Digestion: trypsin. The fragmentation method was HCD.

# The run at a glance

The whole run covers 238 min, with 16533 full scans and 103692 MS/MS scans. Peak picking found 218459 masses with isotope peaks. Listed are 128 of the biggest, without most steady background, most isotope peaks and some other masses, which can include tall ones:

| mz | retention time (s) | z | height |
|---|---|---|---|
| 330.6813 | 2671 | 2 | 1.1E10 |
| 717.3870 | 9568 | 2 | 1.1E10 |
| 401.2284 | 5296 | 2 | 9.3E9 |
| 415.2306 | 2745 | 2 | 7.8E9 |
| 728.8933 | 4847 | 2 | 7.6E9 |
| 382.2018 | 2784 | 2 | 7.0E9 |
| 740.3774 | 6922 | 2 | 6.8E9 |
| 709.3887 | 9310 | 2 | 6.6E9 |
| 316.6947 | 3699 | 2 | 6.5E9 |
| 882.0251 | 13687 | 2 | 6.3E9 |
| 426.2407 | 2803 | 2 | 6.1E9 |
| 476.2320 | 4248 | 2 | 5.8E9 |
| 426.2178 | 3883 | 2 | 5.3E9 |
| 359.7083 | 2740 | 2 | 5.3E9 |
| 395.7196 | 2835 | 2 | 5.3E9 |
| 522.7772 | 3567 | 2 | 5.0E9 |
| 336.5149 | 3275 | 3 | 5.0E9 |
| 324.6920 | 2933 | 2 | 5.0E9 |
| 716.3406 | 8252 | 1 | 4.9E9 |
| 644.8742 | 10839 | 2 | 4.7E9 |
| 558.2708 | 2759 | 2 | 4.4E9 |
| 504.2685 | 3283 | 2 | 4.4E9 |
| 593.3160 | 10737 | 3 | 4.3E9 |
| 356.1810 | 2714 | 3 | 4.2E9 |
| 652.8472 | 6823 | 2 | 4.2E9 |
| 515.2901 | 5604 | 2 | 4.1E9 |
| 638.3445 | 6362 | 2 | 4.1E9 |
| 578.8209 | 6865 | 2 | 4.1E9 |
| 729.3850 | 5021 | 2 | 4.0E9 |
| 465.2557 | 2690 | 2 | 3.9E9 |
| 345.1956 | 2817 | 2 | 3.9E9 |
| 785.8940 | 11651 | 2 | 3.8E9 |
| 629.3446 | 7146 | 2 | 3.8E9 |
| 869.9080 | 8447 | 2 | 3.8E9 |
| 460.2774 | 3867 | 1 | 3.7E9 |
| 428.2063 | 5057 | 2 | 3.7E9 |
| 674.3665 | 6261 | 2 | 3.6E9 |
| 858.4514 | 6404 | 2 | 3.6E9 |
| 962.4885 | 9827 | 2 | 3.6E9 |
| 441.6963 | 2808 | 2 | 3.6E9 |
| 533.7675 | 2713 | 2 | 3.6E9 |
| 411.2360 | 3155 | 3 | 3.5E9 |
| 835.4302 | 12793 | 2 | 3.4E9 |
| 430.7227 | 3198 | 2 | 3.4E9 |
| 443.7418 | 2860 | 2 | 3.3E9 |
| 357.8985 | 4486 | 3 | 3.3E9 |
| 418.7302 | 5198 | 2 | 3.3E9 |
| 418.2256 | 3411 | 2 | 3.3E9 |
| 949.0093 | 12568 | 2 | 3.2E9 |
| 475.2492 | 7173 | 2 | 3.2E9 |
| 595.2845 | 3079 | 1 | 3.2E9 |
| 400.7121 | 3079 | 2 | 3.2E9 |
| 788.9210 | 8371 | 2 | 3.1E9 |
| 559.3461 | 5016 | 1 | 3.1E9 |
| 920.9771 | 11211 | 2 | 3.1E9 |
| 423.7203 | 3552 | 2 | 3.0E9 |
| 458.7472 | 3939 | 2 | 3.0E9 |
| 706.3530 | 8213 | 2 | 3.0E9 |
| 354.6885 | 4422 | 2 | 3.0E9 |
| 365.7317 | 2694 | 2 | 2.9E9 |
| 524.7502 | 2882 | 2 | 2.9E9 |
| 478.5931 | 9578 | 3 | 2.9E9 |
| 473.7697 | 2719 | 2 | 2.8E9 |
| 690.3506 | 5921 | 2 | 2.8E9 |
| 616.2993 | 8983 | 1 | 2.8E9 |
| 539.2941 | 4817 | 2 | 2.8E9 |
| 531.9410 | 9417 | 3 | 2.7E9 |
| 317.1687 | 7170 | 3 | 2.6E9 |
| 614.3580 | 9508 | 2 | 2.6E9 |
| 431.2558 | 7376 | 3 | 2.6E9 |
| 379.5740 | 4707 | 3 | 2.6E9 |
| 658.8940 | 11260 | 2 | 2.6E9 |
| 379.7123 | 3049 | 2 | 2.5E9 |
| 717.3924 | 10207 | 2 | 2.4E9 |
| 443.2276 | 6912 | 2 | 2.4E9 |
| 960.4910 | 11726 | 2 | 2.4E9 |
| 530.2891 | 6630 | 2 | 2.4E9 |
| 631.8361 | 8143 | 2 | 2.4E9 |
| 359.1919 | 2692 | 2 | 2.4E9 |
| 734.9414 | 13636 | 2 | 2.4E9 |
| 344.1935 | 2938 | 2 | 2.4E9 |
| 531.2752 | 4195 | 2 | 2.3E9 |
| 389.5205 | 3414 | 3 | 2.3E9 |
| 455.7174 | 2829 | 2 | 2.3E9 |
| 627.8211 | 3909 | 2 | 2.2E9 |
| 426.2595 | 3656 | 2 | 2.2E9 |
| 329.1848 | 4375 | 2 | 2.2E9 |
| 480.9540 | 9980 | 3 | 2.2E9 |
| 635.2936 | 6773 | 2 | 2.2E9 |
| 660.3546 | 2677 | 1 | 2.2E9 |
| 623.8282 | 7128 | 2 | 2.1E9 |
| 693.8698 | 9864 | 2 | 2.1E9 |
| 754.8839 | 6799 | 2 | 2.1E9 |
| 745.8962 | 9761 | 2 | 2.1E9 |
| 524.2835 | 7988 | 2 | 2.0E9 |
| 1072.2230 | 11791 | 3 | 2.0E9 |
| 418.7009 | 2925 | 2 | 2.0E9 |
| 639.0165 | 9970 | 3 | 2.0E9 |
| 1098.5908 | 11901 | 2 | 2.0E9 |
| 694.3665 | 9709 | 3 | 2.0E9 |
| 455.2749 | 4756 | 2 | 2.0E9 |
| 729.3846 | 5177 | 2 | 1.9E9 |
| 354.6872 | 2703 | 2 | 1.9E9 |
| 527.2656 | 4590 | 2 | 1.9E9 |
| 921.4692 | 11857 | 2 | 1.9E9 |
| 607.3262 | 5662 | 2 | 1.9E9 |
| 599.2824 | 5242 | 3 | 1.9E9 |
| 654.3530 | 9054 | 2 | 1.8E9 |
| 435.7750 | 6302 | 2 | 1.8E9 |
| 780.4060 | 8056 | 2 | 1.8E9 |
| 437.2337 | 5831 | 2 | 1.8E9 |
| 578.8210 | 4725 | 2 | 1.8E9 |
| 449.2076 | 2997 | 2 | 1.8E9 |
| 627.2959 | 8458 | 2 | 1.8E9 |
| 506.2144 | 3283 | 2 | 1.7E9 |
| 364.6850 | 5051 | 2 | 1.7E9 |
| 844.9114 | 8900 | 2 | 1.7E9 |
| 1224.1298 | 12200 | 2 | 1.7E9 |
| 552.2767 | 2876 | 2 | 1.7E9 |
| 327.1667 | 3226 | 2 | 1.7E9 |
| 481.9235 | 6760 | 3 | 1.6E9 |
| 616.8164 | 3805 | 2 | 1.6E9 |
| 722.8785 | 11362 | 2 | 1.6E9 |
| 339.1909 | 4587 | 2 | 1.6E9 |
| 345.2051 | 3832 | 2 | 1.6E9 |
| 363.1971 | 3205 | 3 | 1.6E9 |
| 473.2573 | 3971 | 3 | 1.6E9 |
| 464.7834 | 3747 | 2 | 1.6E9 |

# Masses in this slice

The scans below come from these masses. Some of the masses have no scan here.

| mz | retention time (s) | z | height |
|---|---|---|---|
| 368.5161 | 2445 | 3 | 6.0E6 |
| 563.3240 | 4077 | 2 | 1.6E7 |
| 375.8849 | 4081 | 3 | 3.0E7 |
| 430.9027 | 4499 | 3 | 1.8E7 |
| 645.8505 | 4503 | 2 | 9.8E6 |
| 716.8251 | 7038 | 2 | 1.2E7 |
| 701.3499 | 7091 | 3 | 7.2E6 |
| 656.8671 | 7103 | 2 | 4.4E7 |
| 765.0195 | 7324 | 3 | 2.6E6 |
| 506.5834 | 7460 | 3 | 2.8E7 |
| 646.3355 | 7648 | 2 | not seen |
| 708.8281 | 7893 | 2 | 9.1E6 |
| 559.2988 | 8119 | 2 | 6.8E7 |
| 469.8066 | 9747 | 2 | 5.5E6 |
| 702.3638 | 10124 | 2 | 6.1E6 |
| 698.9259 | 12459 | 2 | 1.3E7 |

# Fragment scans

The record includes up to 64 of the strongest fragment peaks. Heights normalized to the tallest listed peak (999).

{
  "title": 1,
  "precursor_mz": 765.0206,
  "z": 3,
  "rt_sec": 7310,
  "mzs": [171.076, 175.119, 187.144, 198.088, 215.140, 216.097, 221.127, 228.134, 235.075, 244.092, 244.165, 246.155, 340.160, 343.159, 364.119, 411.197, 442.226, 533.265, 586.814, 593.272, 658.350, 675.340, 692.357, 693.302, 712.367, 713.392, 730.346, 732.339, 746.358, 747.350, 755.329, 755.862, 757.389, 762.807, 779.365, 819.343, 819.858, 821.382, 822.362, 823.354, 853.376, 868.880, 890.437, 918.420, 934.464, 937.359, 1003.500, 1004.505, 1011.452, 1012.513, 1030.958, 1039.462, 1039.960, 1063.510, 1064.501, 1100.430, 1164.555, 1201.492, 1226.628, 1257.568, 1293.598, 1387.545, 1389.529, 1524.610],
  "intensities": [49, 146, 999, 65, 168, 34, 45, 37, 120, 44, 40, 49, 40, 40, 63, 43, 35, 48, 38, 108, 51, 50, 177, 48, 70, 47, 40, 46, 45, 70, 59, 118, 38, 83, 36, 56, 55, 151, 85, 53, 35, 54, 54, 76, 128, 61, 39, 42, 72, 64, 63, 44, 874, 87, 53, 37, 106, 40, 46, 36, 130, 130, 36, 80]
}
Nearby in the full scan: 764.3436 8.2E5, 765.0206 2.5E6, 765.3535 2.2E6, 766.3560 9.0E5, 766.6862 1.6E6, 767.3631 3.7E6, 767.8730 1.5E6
Peak identities: y1 = 175.12, a2 = 187.14, b2 = 215.14, IGG internal = 228.13, GGE internal = 244.09, a3 = 244.17, y2 = 246.16, GGEV internal = 343.16, y5 = 533.27, y6 = 693.30, y13++ = 762.81, y14++ = 819.34, y15++ = 868.88, y16++ = 918.42, y8 = 937.36, y18++ = 1011.45, y19-H2O++ = 1030.96, y19++ = 1039.96, y9 = 1100.43, y10 = 1201.49, y12 = 1387.55, y13 = 1524.61
Match: TIGGEVVLHGETYDEC(cam)SAEAR, 0.99

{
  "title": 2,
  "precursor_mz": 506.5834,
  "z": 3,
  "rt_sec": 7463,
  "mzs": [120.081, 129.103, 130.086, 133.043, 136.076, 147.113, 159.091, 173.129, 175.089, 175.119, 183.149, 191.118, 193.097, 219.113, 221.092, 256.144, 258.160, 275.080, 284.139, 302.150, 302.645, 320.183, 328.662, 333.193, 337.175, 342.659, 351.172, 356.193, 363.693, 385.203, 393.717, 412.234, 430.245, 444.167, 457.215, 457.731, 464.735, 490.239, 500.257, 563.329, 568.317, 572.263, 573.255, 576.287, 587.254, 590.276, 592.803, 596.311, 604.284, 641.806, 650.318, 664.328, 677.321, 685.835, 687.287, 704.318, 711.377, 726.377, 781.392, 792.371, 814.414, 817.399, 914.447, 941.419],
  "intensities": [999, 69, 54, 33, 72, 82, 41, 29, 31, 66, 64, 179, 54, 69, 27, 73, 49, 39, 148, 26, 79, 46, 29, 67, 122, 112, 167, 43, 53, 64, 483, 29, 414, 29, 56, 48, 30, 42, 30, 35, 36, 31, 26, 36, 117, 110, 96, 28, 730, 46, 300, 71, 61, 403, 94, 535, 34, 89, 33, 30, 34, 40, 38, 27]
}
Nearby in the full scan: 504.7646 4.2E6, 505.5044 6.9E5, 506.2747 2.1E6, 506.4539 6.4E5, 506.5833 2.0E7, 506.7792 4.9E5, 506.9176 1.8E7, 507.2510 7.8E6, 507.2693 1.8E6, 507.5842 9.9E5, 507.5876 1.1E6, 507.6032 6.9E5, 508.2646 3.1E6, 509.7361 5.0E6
Peak identities: F immonium = 120.08, y1-H2O = 129.10, y1-NH3 = 130.09, C(cam) immonium = 133.04, y1 = 147.11, W immonium = 159.09, a2 = 191.12, b2 = 219.11, PW-CO internal = 256.14, NC(cam) internal = 275.08, PW internal = 284.14, b5++ = 302.65, y2 = 333.19, b6-NH3++ = 342.66, b6++ = 351.17, y3-H2O = 412.23, y3 = 430.25, C(cam)PW internal = 444.17, ADRN internal = 457.22, y7++ = 457.73, b8++ = 464.74, b4 = 490.24, y4-H2O = 572.26, y4-NH3 = 573.26, a5 = 576.29, b5-NH3 = 587.25, y4 = 590.28, y9++ = 592.80, b5 = 604.28, y10-NH3++ = 641.81, y10++ = 650.32, y11++ = 685.84, y5-NH3 = 687.29, y5 = 704.32, b7 = 814.41, y6 = 817.40, y7 = 914.45
Match: FADRNPLNC(cam)PWK, 0.99

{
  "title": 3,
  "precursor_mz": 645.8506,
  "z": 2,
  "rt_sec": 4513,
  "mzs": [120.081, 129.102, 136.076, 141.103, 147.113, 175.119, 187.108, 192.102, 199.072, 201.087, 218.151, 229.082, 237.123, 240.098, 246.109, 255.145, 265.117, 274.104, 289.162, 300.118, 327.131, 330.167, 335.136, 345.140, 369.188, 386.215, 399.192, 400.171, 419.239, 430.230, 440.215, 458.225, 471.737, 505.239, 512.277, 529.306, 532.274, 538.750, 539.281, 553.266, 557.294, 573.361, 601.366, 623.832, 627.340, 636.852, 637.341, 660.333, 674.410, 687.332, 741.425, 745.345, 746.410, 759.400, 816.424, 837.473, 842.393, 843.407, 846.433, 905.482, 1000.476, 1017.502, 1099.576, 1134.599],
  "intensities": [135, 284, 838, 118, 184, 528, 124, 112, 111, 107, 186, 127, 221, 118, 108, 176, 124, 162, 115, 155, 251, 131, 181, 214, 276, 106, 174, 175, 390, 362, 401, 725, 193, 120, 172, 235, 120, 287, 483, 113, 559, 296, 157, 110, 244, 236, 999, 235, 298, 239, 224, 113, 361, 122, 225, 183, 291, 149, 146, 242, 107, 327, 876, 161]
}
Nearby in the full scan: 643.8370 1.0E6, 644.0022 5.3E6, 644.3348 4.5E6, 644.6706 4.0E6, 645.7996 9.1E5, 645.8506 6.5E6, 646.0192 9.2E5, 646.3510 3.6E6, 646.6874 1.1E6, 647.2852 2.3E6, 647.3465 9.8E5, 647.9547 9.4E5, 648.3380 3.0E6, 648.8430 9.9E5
Peak identities: Y immonium = 136.08, y1 = 175.12, y2 = 289.16, y3-NH3 = 369.19, y3 = 386.22, prec-H2O++ = 636.85, prec-NH3++ = 637.34, b8 = 905.48, y10 = 1134.60
Match: RTYNASVIPNR, 0.90

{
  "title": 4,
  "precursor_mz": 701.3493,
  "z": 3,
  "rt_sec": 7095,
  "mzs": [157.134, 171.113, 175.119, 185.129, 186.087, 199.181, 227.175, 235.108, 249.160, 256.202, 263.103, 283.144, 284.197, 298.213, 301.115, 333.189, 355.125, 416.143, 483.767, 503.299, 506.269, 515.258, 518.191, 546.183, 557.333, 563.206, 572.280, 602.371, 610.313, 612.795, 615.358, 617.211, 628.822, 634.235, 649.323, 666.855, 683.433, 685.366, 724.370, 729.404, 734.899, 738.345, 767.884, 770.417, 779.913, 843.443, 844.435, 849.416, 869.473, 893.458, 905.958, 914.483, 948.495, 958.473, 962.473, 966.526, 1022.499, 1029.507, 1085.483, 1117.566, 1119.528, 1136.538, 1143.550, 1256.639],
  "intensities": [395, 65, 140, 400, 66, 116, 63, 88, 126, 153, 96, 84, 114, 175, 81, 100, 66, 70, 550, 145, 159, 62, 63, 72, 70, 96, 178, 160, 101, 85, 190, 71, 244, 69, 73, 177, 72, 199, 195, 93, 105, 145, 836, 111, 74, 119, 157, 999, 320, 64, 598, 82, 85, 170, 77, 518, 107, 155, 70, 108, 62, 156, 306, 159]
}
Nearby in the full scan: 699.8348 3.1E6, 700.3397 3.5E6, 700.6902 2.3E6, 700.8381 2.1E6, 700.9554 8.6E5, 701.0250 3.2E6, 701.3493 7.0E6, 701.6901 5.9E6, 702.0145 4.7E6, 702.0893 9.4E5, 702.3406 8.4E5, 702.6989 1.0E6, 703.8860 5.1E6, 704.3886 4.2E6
Peak identities: y1 = 175.12, a2 = 235.11, b2 = 263.10, AVI internal = 284.20, DNA internal = 301.12, y3 = 333.19, DDNA internal = 416.14, y9++ = 515.26, b5-NH3 = 546.18, b5 = 563.21, y10++ = 572.28, y5 = 615.36, y11++ = 628.82, y12++ = 685.37, y6 = 729.40, y13++ = 734.90, y14++ = 770.42, y7 = 843.44, y8 = 958.47, y9 = 1029.51, y10 = 1143.55, y11 = 1256.64
Match: FDDNAAVIINADNNPK(cam)GTR, 0.70

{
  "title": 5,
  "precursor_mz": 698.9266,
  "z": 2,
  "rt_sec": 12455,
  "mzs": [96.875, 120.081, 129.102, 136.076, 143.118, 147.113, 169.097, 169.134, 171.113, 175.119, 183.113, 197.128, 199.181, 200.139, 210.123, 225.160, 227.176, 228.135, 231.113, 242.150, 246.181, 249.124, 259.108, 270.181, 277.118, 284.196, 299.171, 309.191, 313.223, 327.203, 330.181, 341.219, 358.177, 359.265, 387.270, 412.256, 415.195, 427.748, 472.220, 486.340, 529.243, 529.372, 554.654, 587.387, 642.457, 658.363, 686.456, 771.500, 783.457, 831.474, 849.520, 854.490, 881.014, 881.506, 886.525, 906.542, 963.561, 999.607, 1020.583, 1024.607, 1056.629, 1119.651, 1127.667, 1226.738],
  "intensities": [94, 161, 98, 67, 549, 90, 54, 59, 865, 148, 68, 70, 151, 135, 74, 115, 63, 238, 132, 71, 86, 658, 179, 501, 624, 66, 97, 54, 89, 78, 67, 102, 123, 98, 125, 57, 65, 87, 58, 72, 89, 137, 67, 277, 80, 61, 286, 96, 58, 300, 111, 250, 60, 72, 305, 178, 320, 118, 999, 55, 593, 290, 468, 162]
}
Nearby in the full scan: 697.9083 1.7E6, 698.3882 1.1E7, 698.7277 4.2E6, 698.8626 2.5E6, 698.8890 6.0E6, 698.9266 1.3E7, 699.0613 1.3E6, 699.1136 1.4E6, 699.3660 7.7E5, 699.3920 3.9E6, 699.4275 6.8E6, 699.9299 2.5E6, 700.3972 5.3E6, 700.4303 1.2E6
Peak identities: y1-H2O = 129.10, a2 = 143.12, y1 = 147.11, b2 = 171.11, LL-CO internal = 199.18, LL internal = 227.18, VAG internal = 228.14, AGL internal = 242.15, y2 = 246.18, b3 = 270.18, LGL internal = 284.20, a4 = 313.22, VVAG internal = 327.20, b4 = 341.22, y3 = 359.27, y5 = 529.37, y6 = 642.46, y7 = 771.50, y8 = 886.53, y9 = 999.61, y10 = 1056.63, y11 = 1127.67, y12 = 1226.74
Match: AVVAGLDELGLLVK, 0.99
Probable co-eluting peptide: EFVGGGYVTVLVR, 2+, precursor 698.39. Ions: y1 = 175.12, b2 = 277.12, y3 = 387.27, y4 = 486.34, y5 = 587.39, y6 = 686.46, y7 = 849.52, y8 = 906.54, y9 = 963.56, y10 = 1020.58, y11 = 1119.65

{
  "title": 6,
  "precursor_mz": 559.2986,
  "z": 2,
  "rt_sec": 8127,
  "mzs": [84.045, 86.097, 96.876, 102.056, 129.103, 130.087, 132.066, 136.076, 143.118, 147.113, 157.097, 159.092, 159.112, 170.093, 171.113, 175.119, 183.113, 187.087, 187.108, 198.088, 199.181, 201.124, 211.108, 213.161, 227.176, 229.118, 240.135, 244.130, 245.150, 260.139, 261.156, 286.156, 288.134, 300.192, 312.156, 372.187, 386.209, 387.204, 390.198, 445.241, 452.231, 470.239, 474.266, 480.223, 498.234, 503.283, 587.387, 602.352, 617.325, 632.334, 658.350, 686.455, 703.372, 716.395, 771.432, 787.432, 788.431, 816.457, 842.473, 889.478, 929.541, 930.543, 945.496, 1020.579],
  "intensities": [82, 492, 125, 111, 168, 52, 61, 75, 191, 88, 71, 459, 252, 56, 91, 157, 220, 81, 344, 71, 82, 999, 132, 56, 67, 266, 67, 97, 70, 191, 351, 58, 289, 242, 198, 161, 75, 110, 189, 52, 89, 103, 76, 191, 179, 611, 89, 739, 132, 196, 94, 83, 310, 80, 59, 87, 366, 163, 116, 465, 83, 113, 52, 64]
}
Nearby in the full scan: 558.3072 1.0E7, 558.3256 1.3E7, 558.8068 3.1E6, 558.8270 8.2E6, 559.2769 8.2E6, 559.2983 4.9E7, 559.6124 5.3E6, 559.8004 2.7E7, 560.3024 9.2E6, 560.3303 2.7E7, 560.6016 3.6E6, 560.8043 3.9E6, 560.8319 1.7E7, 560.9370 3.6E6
Peak identities: E-H2O immonium = 84.05, L/I immonium = 86.10, a1 = 102.06, y1-H2O = 129.10, y1-NH3 = 130.09, y1 = 147.11, W immonium = 159.09, a2 = 201.12, b2-H2O = 211.11, VL internal = 213.16, b2 = 229.12, y2-NH3 = 244.13, TW-CO internal = 260.14, y2 = 261.16, WV internal = 286.16, TW internal = 288.13, b3-H2O = 312.16, y3-H2O = 372.19, y6-NH3++ = 386.21, VTW internal = 387.20, y3 = 390.20, y7++ = 445.24, b4-H2O = 498.23, y4 = 503.28, y5 = 602.35, y6 = 788.43, y7 = 889.48
Match: EVTWVLENK, 0.99
Probable co-eluting peptide: SVLLASAALDR, 2+, precursor 558.33. Ions: y1 = 175.12, b2 = 187.11, b3 = 300.19, y4 = 474.27, y6 = 632.33, y7 = 703.37, y8 = 816.46, y9 = 929.54

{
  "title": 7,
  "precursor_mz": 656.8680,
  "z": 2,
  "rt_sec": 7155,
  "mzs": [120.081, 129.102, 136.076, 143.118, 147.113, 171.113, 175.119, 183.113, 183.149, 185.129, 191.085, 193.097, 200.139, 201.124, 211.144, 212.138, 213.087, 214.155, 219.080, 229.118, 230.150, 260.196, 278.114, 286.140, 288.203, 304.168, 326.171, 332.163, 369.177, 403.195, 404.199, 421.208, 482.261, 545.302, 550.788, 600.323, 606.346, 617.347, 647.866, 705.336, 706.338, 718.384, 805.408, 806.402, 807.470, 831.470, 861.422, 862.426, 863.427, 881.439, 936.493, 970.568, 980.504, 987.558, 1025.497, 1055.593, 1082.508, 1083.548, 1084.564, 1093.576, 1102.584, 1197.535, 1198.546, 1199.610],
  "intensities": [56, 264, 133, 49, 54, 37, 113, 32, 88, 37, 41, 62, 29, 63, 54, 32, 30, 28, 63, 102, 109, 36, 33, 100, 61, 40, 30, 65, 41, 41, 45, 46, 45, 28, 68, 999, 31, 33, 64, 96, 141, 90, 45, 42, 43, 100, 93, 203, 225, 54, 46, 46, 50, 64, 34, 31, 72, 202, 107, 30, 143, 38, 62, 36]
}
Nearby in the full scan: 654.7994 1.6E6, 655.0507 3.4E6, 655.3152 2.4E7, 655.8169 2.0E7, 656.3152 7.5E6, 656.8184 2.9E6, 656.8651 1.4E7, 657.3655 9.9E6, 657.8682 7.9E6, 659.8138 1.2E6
Peak identities: y1 = 175.12, a2 = 183.15, b2 = 211.14, y2 = 288.20, b3 = 326.17, PN(deam)GV internal = 369.18, b5 = 482.26, y11++ = 600.32, prec-H2O++ = 647.87, y6 = 718.38, y7 = 831.47, y9 = 987.56, y10 = 1102.58
Match: IPN(deam)GVLTSNQIR, 0.99

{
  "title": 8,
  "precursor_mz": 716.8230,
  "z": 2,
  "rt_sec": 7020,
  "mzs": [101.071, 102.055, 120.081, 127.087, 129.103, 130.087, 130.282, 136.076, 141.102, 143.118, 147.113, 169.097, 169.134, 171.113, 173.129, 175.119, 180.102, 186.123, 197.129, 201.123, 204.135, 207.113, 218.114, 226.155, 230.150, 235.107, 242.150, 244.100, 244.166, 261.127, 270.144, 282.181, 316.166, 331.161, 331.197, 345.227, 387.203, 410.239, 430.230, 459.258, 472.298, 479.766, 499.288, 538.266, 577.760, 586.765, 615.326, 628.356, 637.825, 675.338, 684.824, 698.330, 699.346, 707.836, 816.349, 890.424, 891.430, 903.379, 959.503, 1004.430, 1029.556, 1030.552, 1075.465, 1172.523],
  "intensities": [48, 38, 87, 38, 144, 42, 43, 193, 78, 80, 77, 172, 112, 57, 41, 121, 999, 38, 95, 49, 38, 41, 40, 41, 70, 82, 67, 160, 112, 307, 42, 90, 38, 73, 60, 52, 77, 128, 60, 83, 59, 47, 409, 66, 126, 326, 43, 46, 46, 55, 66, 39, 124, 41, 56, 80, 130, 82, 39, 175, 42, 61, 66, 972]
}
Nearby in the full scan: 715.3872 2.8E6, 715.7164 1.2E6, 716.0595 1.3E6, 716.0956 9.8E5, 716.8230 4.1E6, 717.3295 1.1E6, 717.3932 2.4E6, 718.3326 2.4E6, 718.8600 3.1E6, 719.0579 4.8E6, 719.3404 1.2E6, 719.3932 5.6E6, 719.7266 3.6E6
Peak identities: E immonium = 102.06, F immonium = 120.08, Y immonium = 136.08, b2-CH4SO = 197.13, b2 = 261.13, PAT internal = 270.14, y4 = 538.27, y10-H2O++ = 577.76, y10++ = 586.77, prec-CH4SO++ = 684.82, y6 = 816.35, y7 = 903.38, y8 = 1004.43, y9 = 1075.47, y10 = 1172.52
Match: LM(ox)PATSYDFERS, 0.99

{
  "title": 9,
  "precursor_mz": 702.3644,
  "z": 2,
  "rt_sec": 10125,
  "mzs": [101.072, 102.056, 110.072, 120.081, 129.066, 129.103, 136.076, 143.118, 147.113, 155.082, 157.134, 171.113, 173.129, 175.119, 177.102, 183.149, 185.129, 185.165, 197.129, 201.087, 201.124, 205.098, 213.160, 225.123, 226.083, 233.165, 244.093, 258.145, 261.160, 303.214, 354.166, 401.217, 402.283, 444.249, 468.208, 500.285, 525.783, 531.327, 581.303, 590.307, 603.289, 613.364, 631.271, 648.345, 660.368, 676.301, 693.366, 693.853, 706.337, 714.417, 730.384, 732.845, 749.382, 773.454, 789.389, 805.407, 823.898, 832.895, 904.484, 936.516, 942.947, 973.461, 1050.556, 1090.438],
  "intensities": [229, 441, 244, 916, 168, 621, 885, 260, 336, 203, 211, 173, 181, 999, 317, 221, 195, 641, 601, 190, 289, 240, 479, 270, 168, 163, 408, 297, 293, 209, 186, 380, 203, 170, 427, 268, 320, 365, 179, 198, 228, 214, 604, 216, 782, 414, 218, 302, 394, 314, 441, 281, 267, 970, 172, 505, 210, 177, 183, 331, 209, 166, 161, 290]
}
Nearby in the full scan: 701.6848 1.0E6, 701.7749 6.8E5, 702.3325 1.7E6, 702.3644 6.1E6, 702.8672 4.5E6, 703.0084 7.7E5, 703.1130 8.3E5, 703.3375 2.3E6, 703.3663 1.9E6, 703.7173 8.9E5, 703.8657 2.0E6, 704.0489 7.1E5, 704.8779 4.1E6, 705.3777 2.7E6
Peak identities: Q immonium = 101.07, E immonium = 102.06, Y immonium = 136.08, y1 = 175.12, a2 = 197.13, b2 = 225.12, y2 = 303.21, b3 = 354.17, y3 = 402.28, b4 = 468.21, y8++ = 525.78, y4 = 531.33, y9-H2O++ = 581.30, y9++ = 590.31, b5 = 631.27, y5 = 660.37, prec-NH3++ = 693.85, y6 = 773.45, y7 = 936.52, y8 = 1050.56
Match: (pyro)-QIENYLEEVKR, 0.99

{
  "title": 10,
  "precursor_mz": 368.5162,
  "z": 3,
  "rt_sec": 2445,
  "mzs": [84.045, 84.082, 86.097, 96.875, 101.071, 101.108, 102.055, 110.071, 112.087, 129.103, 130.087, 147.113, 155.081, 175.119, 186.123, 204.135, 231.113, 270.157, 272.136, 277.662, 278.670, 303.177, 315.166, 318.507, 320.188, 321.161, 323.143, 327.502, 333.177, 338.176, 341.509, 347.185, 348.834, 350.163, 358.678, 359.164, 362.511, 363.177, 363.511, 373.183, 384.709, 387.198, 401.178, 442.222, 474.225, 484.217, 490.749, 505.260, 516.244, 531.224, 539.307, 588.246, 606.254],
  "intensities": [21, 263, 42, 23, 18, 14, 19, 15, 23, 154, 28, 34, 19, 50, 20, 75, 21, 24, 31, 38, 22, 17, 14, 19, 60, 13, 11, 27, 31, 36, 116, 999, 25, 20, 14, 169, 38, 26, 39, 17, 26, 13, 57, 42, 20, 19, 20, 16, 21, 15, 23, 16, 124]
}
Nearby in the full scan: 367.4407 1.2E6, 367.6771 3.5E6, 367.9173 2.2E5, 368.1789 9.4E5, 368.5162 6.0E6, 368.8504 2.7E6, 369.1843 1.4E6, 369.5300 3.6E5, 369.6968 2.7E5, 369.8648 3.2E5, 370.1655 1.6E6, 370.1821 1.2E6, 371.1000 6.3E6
Peak identities: E-H2O immonium = 84.05, Q immonium = 101.07, E immonium = 102.06, R-NH3 immonium = 112.09, y1 = 175.12, y4-NH3++ = 270.16, b2 = 272.14, y4++ = 278.67, prec-CH4SO+++ = 347.19, prec-H2O+++ = 362.51, a3 = 373.18, b3 = 401.18, y7-CH4SO++ = 442.22, y7++ = 474.23, b4-CH4SO = 484.22, y4-NH3 = 539.31
Match: RDEM(ox)PQRR, 0.90

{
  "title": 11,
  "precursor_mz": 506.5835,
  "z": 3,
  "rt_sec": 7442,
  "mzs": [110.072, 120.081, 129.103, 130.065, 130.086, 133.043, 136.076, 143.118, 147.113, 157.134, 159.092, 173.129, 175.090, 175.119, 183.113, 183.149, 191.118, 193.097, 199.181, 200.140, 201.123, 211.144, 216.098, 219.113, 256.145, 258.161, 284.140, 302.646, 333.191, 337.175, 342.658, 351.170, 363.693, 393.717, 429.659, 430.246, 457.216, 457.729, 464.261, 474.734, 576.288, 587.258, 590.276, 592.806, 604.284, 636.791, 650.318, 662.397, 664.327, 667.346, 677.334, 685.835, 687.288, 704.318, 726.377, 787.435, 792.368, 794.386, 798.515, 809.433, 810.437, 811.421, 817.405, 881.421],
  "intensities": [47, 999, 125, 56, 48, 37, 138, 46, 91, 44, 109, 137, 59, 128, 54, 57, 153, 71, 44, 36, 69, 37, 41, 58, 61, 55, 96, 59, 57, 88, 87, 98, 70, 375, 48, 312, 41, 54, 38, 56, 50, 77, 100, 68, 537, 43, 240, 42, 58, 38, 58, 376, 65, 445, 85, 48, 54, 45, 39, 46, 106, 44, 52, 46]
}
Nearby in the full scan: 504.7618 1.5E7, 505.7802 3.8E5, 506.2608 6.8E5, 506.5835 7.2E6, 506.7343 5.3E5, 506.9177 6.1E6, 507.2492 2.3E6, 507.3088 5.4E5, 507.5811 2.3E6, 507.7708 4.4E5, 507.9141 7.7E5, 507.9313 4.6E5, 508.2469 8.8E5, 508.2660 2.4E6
Same precursor as scan 2 and at about the same time. The peaks in common include that scan's y3, y4, y5, y6, y7++, y9++, y10++ and y11++.
Peak identities: F immonium = 120.08, y1-H2O = 129.10, y1-NH3 = 130.09, C(cam) immonium = 133.04, y1 = 147.11, W immonium = 159.09, PL-CO internal = 183.15, a2 = 191.12, PL internal = 211.14, b2 = 219.11, PW-CO internal = 256.15, PW internal = 284.14, b5++ = 302.65, y2 = 333.19, b6-NH3++ = 342.66, b6++ = 351.17, y3 = 430.25, ADRN internal = 457.22, y7++ = 457.73, a5 = 576.29, b5-NH3 = 587.26, y4 = 590.28, y9++ = 592.81, b5 = 604.28, y10++ = 650.32, y11++ = 685.84, y5-NH3 = 687.29, y5 = 704.32, y6 = 817.41
Match: FADRNPLNC(cam)PWK, 0.99

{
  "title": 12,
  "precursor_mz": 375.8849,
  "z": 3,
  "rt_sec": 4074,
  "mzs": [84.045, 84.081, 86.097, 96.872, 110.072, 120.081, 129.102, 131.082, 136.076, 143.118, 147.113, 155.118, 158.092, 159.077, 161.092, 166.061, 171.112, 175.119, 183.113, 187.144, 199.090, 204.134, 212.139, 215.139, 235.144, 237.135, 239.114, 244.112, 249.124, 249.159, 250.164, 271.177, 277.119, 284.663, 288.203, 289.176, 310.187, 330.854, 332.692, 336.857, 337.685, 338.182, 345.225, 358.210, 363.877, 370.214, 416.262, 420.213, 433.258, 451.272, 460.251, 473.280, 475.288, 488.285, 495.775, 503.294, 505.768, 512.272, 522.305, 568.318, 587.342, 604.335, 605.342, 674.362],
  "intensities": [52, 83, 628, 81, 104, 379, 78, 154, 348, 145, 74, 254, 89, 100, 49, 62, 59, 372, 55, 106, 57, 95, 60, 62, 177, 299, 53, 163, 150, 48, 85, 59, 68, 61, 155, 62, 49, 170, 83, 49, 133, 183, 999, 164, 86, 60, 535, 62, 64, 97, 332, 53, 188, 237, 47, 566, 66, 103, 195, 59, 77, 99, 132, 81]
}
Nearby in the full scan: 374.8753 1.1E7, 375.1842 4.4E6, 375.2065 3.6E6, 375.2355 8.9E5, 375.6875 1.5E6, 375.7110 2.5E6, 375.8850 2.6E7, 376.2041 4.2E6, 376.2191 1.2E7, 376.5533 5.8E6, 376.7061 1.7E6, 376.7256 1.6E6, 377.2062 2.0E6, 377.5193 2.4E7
Peak identities: L/I immonium = 86.10, H immonium = 110.07, SA-CO internal = 131.08, GI-CO internal = 143.12, y1-NH3 = 158.09, SA internal = 159.08, GI internal = 171.11, y1 = 175.12, TL-CO internal = 187.14, TL internal = 215.14, b2 = 237.14, HT internal = 239.11, y2-NH3 = 271.18, y2 = 288.20, a3 = 310.19, b3 = 338.18, y3 = 345.23, y4 = 416.26, b4-H2O = 433.26, y5 = 503.29, b5 = 522.31, b6-H2O = 605.34
Match: VHTLATSAGIR, 0.99

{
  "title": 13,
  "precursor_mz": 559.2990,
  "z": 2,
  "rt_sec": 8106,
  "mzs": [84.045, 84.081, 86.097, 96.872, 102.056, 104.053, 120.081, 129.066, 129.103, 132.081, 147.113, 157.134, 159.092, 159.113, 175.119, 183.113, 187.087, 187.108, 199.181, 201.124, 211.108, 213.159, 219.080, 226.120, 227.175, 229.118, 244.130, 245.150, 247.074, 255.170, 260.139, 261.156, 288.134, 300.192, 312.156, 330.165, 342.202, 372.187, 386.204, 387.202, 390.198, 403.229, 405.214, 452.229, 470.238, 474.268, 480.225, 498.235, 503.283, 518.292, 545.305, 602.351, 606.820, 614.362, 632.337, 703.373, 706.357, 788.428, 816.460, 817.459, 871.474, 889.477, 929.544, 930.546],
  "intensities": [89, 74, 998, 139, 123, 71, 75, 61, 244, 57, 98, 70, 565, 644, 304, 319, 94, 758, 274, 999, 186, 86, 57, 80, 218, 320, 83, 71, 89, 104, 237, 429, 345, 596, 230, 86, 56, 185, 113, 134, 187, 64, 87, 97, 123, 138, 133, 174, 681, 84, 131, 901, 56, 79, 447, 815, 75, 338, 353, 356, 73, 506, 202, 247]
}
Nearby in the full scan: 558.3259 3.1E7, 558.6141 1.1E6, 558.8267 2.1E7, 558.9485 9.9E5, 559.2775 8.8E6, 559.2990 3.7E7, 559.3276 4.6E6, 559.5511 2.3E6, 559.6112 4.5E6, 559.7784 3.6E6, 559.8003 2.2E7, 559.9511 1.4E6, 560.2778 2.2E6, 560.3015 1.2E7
The same precursor as scan 6 and at about the same time. Shared peaks include scan 6's b2, y1, y2, y3, y4, y5, y6 and y7.
Peak identities: E-H2O immonium = 84.05, K-NH3 immonium = 84.08, L/I immonium = 86.10, a1 = 102.06, y1-H2O = 129.10, y1 = 147.11, W immonium = 159.09, a2 = 201.12, b2-H2O = 211.11, VL internal = 213.16, b2 = 229.12, y2-NH3 = 244.13, TW-CO internal = 260.14, y2 = 261.16, TW internal = 288.13, b3-H2O = 312.16, b3 = 330.17, VLE internal = 342.20, y3-H2O = 372.19, y6-NH3++ = 386.20, VTW internal = 387.20, y3 = 390.20, b4-H2O = 498.24, y4 = 503.28, y5 = 602.35, y6 = 788.43, y7-H2O = 871.47, y7 = 889.48
Match: EVTWVLENK, 0.99
Probable co-eluting peptide: SVLLASAALDR, 2+, precursor 558.33. Ions: y1 = 175.12, b2 = 187.11, b3 = 300.19, y3 = 403.23, y4 = 474.27, y5 = 545.31, y6 = 632.34, y7 = 703.37, y8 = 816.46, y9 = 929.54

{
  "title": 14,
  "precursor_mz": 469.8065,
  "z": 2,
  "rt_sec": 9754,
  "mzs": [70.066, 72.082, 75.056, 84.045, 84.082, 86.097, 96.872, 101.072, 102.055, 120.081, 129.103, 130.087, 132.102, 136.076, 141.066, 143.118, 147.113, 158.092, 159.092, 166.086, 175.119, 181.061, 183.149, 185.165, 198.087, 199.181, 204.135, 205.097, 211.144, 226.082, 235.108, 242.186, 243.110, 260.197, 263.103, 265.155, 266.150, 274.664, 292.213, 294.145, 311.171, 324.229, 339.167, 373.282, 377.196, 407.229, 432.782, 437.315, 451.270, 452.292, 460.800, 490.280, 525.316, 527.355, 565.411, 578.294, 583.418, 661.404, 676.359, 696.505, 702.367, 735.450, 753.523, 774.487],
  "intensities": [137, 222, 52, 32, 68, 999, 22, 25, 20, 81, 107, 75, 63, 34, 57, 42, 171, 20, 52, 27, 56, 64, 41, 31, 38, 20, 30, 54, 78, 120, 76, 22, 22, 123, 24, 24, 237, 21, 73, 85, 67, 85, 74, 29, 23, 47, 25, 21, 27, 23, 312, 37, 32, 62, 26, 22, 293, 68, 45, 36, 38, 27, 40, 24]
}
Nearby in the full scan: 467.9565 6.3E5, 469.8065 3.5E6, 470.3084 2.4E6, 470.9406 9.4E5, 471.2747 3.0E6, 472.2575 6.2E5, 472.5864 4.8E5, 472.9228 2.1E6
Peak identities: P immonium = 70.07, Q-NH3 immonium = 84.05, K-NH3 immonium = 84.08, L/I immonium = 86.10, Q immonium = 101.07, y1-H2O = 129.10, y1-NH3 = 130.09, y1 = 147.11, a1 = 158.09, LP-CO internal = 183.15, LP internal = 211.14, b2-NH3 = 226.08, y2-H2O = 242.19, b2 = 243.11, y2 = 260.20, y5++ = 292.21, ILP internal = 324.23, b3-NH3 = 339.17, y3 = 373.28, ILPL internal = 437.32, b4-H2O = 451.27, prec-H2O++ = 460.80, y5 = 583.42, b6-H2O = 661.40, y6 = 696.51, y7 = 753.52, b7-H2O = 774.49
Match: (cam)-QGILPLLK, 0.85

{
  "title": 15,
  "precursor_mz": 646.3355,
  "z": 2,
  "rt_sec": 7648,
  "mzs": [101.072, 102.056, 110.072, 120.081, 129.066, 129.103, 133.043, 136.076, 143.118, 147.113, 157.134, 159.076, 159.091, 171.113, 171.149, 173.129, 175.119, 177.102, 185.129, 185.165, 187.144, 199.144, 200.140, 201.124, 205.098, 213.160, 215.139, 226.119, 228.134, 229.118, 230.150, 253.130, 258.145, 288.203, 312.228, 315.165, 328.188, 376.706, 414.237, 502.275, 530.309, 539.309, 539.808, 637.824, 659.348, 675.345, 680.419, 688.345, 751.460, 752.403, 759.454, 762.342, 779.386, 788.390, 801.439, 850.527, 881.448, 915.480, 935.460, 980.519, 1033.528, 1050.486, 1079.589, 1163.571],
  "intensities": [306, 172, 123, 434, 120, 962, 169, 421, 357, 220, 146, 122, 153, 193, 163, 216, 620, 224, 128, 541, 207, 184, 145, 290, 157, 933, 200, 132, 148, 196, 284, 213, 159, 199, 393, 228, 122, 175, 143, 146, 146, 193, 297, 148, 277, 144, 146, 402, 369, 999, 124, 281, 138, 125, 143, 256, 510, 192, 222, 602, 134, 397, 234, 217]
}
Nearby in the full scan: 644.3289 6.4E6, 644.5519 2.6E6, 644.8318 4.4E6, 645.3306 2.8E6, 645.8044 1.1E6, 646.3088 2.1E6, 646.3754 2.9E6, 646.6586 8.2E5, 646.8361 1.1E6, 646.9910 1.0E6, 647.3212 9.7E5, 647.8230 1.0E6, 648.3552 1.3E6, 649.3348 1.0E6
Peak identities: E immonium = 102.06, F immonium = 120.08, y1 = 175.12, y2 = 288.20, prec-NH3++ = 637.82, y6 = 659.35, y7 = 788.39, y8 = 935.46, y9 = 1050.49, y10 = 1163.57
Match: KLDFEDAANLR, 0.99

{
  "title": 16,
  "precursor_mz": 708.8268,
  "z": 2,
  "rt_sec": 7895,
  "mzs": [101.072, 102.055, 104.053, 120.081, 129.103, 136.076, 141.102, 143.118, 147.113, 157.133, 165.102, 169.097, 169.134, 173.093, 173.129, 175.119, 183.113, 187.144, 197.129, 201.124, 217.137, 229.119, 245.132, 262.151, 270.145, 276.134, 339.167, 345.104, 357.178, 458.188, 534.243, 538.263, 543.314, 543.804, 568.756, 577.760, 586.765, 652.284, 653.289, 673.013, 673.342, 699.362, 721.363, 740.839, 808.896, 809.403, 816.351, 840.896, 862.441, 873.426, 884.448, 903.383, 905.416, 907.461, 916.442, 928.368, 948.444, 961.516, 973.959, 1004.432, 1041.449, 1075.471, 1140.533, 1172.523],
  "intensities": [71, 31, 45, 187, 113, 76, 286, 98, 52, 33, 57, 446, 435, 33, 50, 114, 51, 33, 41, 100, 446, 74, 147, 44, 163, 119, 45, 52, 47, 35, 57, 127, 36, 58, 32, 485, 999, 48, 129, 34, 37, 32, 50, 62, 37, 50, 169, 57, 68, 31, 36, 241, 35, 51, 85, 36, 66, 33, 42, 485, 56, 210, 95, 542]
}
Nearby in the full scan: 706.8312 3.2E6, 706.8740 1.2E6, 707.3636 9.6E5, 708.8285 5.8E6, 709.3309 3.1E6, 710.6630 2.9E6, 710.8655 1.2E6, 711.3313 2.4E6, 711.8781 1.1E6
Compared with scan 8, the neutral mass is about 15.99 Da lighter. The peaks in common include scan 8's y4, y6, y7, y8, y9, y10 and y10++. Moved by the same mass: that scan's b2 to 245.13.
Peak identities: E immonium = 102.06, M immonium = 104.05, F immonium = 120.08, Y immonium = 136.08, PA-CO internal = 141.10, PA internal = 169.10, AT internal = 173.09, a2 = 217.14, b2 = 245.13, y2 = 262.15, PAT internal = 270.15, PATS internal = 357.18, y4 = 538.26, y10-H2O++ = 577.76, y10++ = 586.77, y11++ = 652.28, y5 = 653.29, y6 = 816.35, y7 = 903.38, y8 = 1004.43, y9 = 1075.47, y10 = 1172.52
Match: LMPATSYDFERS, 0.99

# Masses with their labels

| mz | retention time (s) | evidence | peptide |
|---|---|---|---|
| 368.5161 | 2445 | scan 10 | RDEM(ox)PQRR |
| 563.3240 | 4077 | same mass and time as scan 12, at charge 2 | VHTLATSAGIR |
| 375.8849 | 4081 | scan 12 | VHTLATSAGIR |
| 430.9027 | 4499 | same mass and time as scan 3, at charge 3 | RTYNASVIPNR |
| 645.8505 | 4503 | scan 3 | RTYNASVIPNR |
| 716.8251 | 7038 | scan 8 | LM(ox)PATSYDFERS |
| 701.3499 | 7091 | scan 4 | FDDNAAVIINADNNPK(cam)GTR (uncertain) |
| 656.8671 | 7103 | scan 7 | IPN(deam)GVLTSNQIR |
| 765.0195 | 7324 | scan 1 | TIGGEVVLHGETYDEC(cam)SAEAR |
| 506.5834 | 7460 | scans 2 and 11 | FADRNPLNC(cam)PWK |
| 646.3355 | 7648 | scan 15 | KLDFEDAANLR |
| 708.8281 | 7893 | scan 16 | LMPATSYDFERS |
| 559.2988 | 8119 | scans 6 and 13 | EVTWVLENK |
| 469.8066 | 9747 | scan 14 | (cam)-QGILPLLK |
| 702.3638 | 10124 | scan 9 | (pyro)-QIENYLEEVKR |
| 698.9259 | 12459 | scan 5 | AVVAGLDELGLLVK |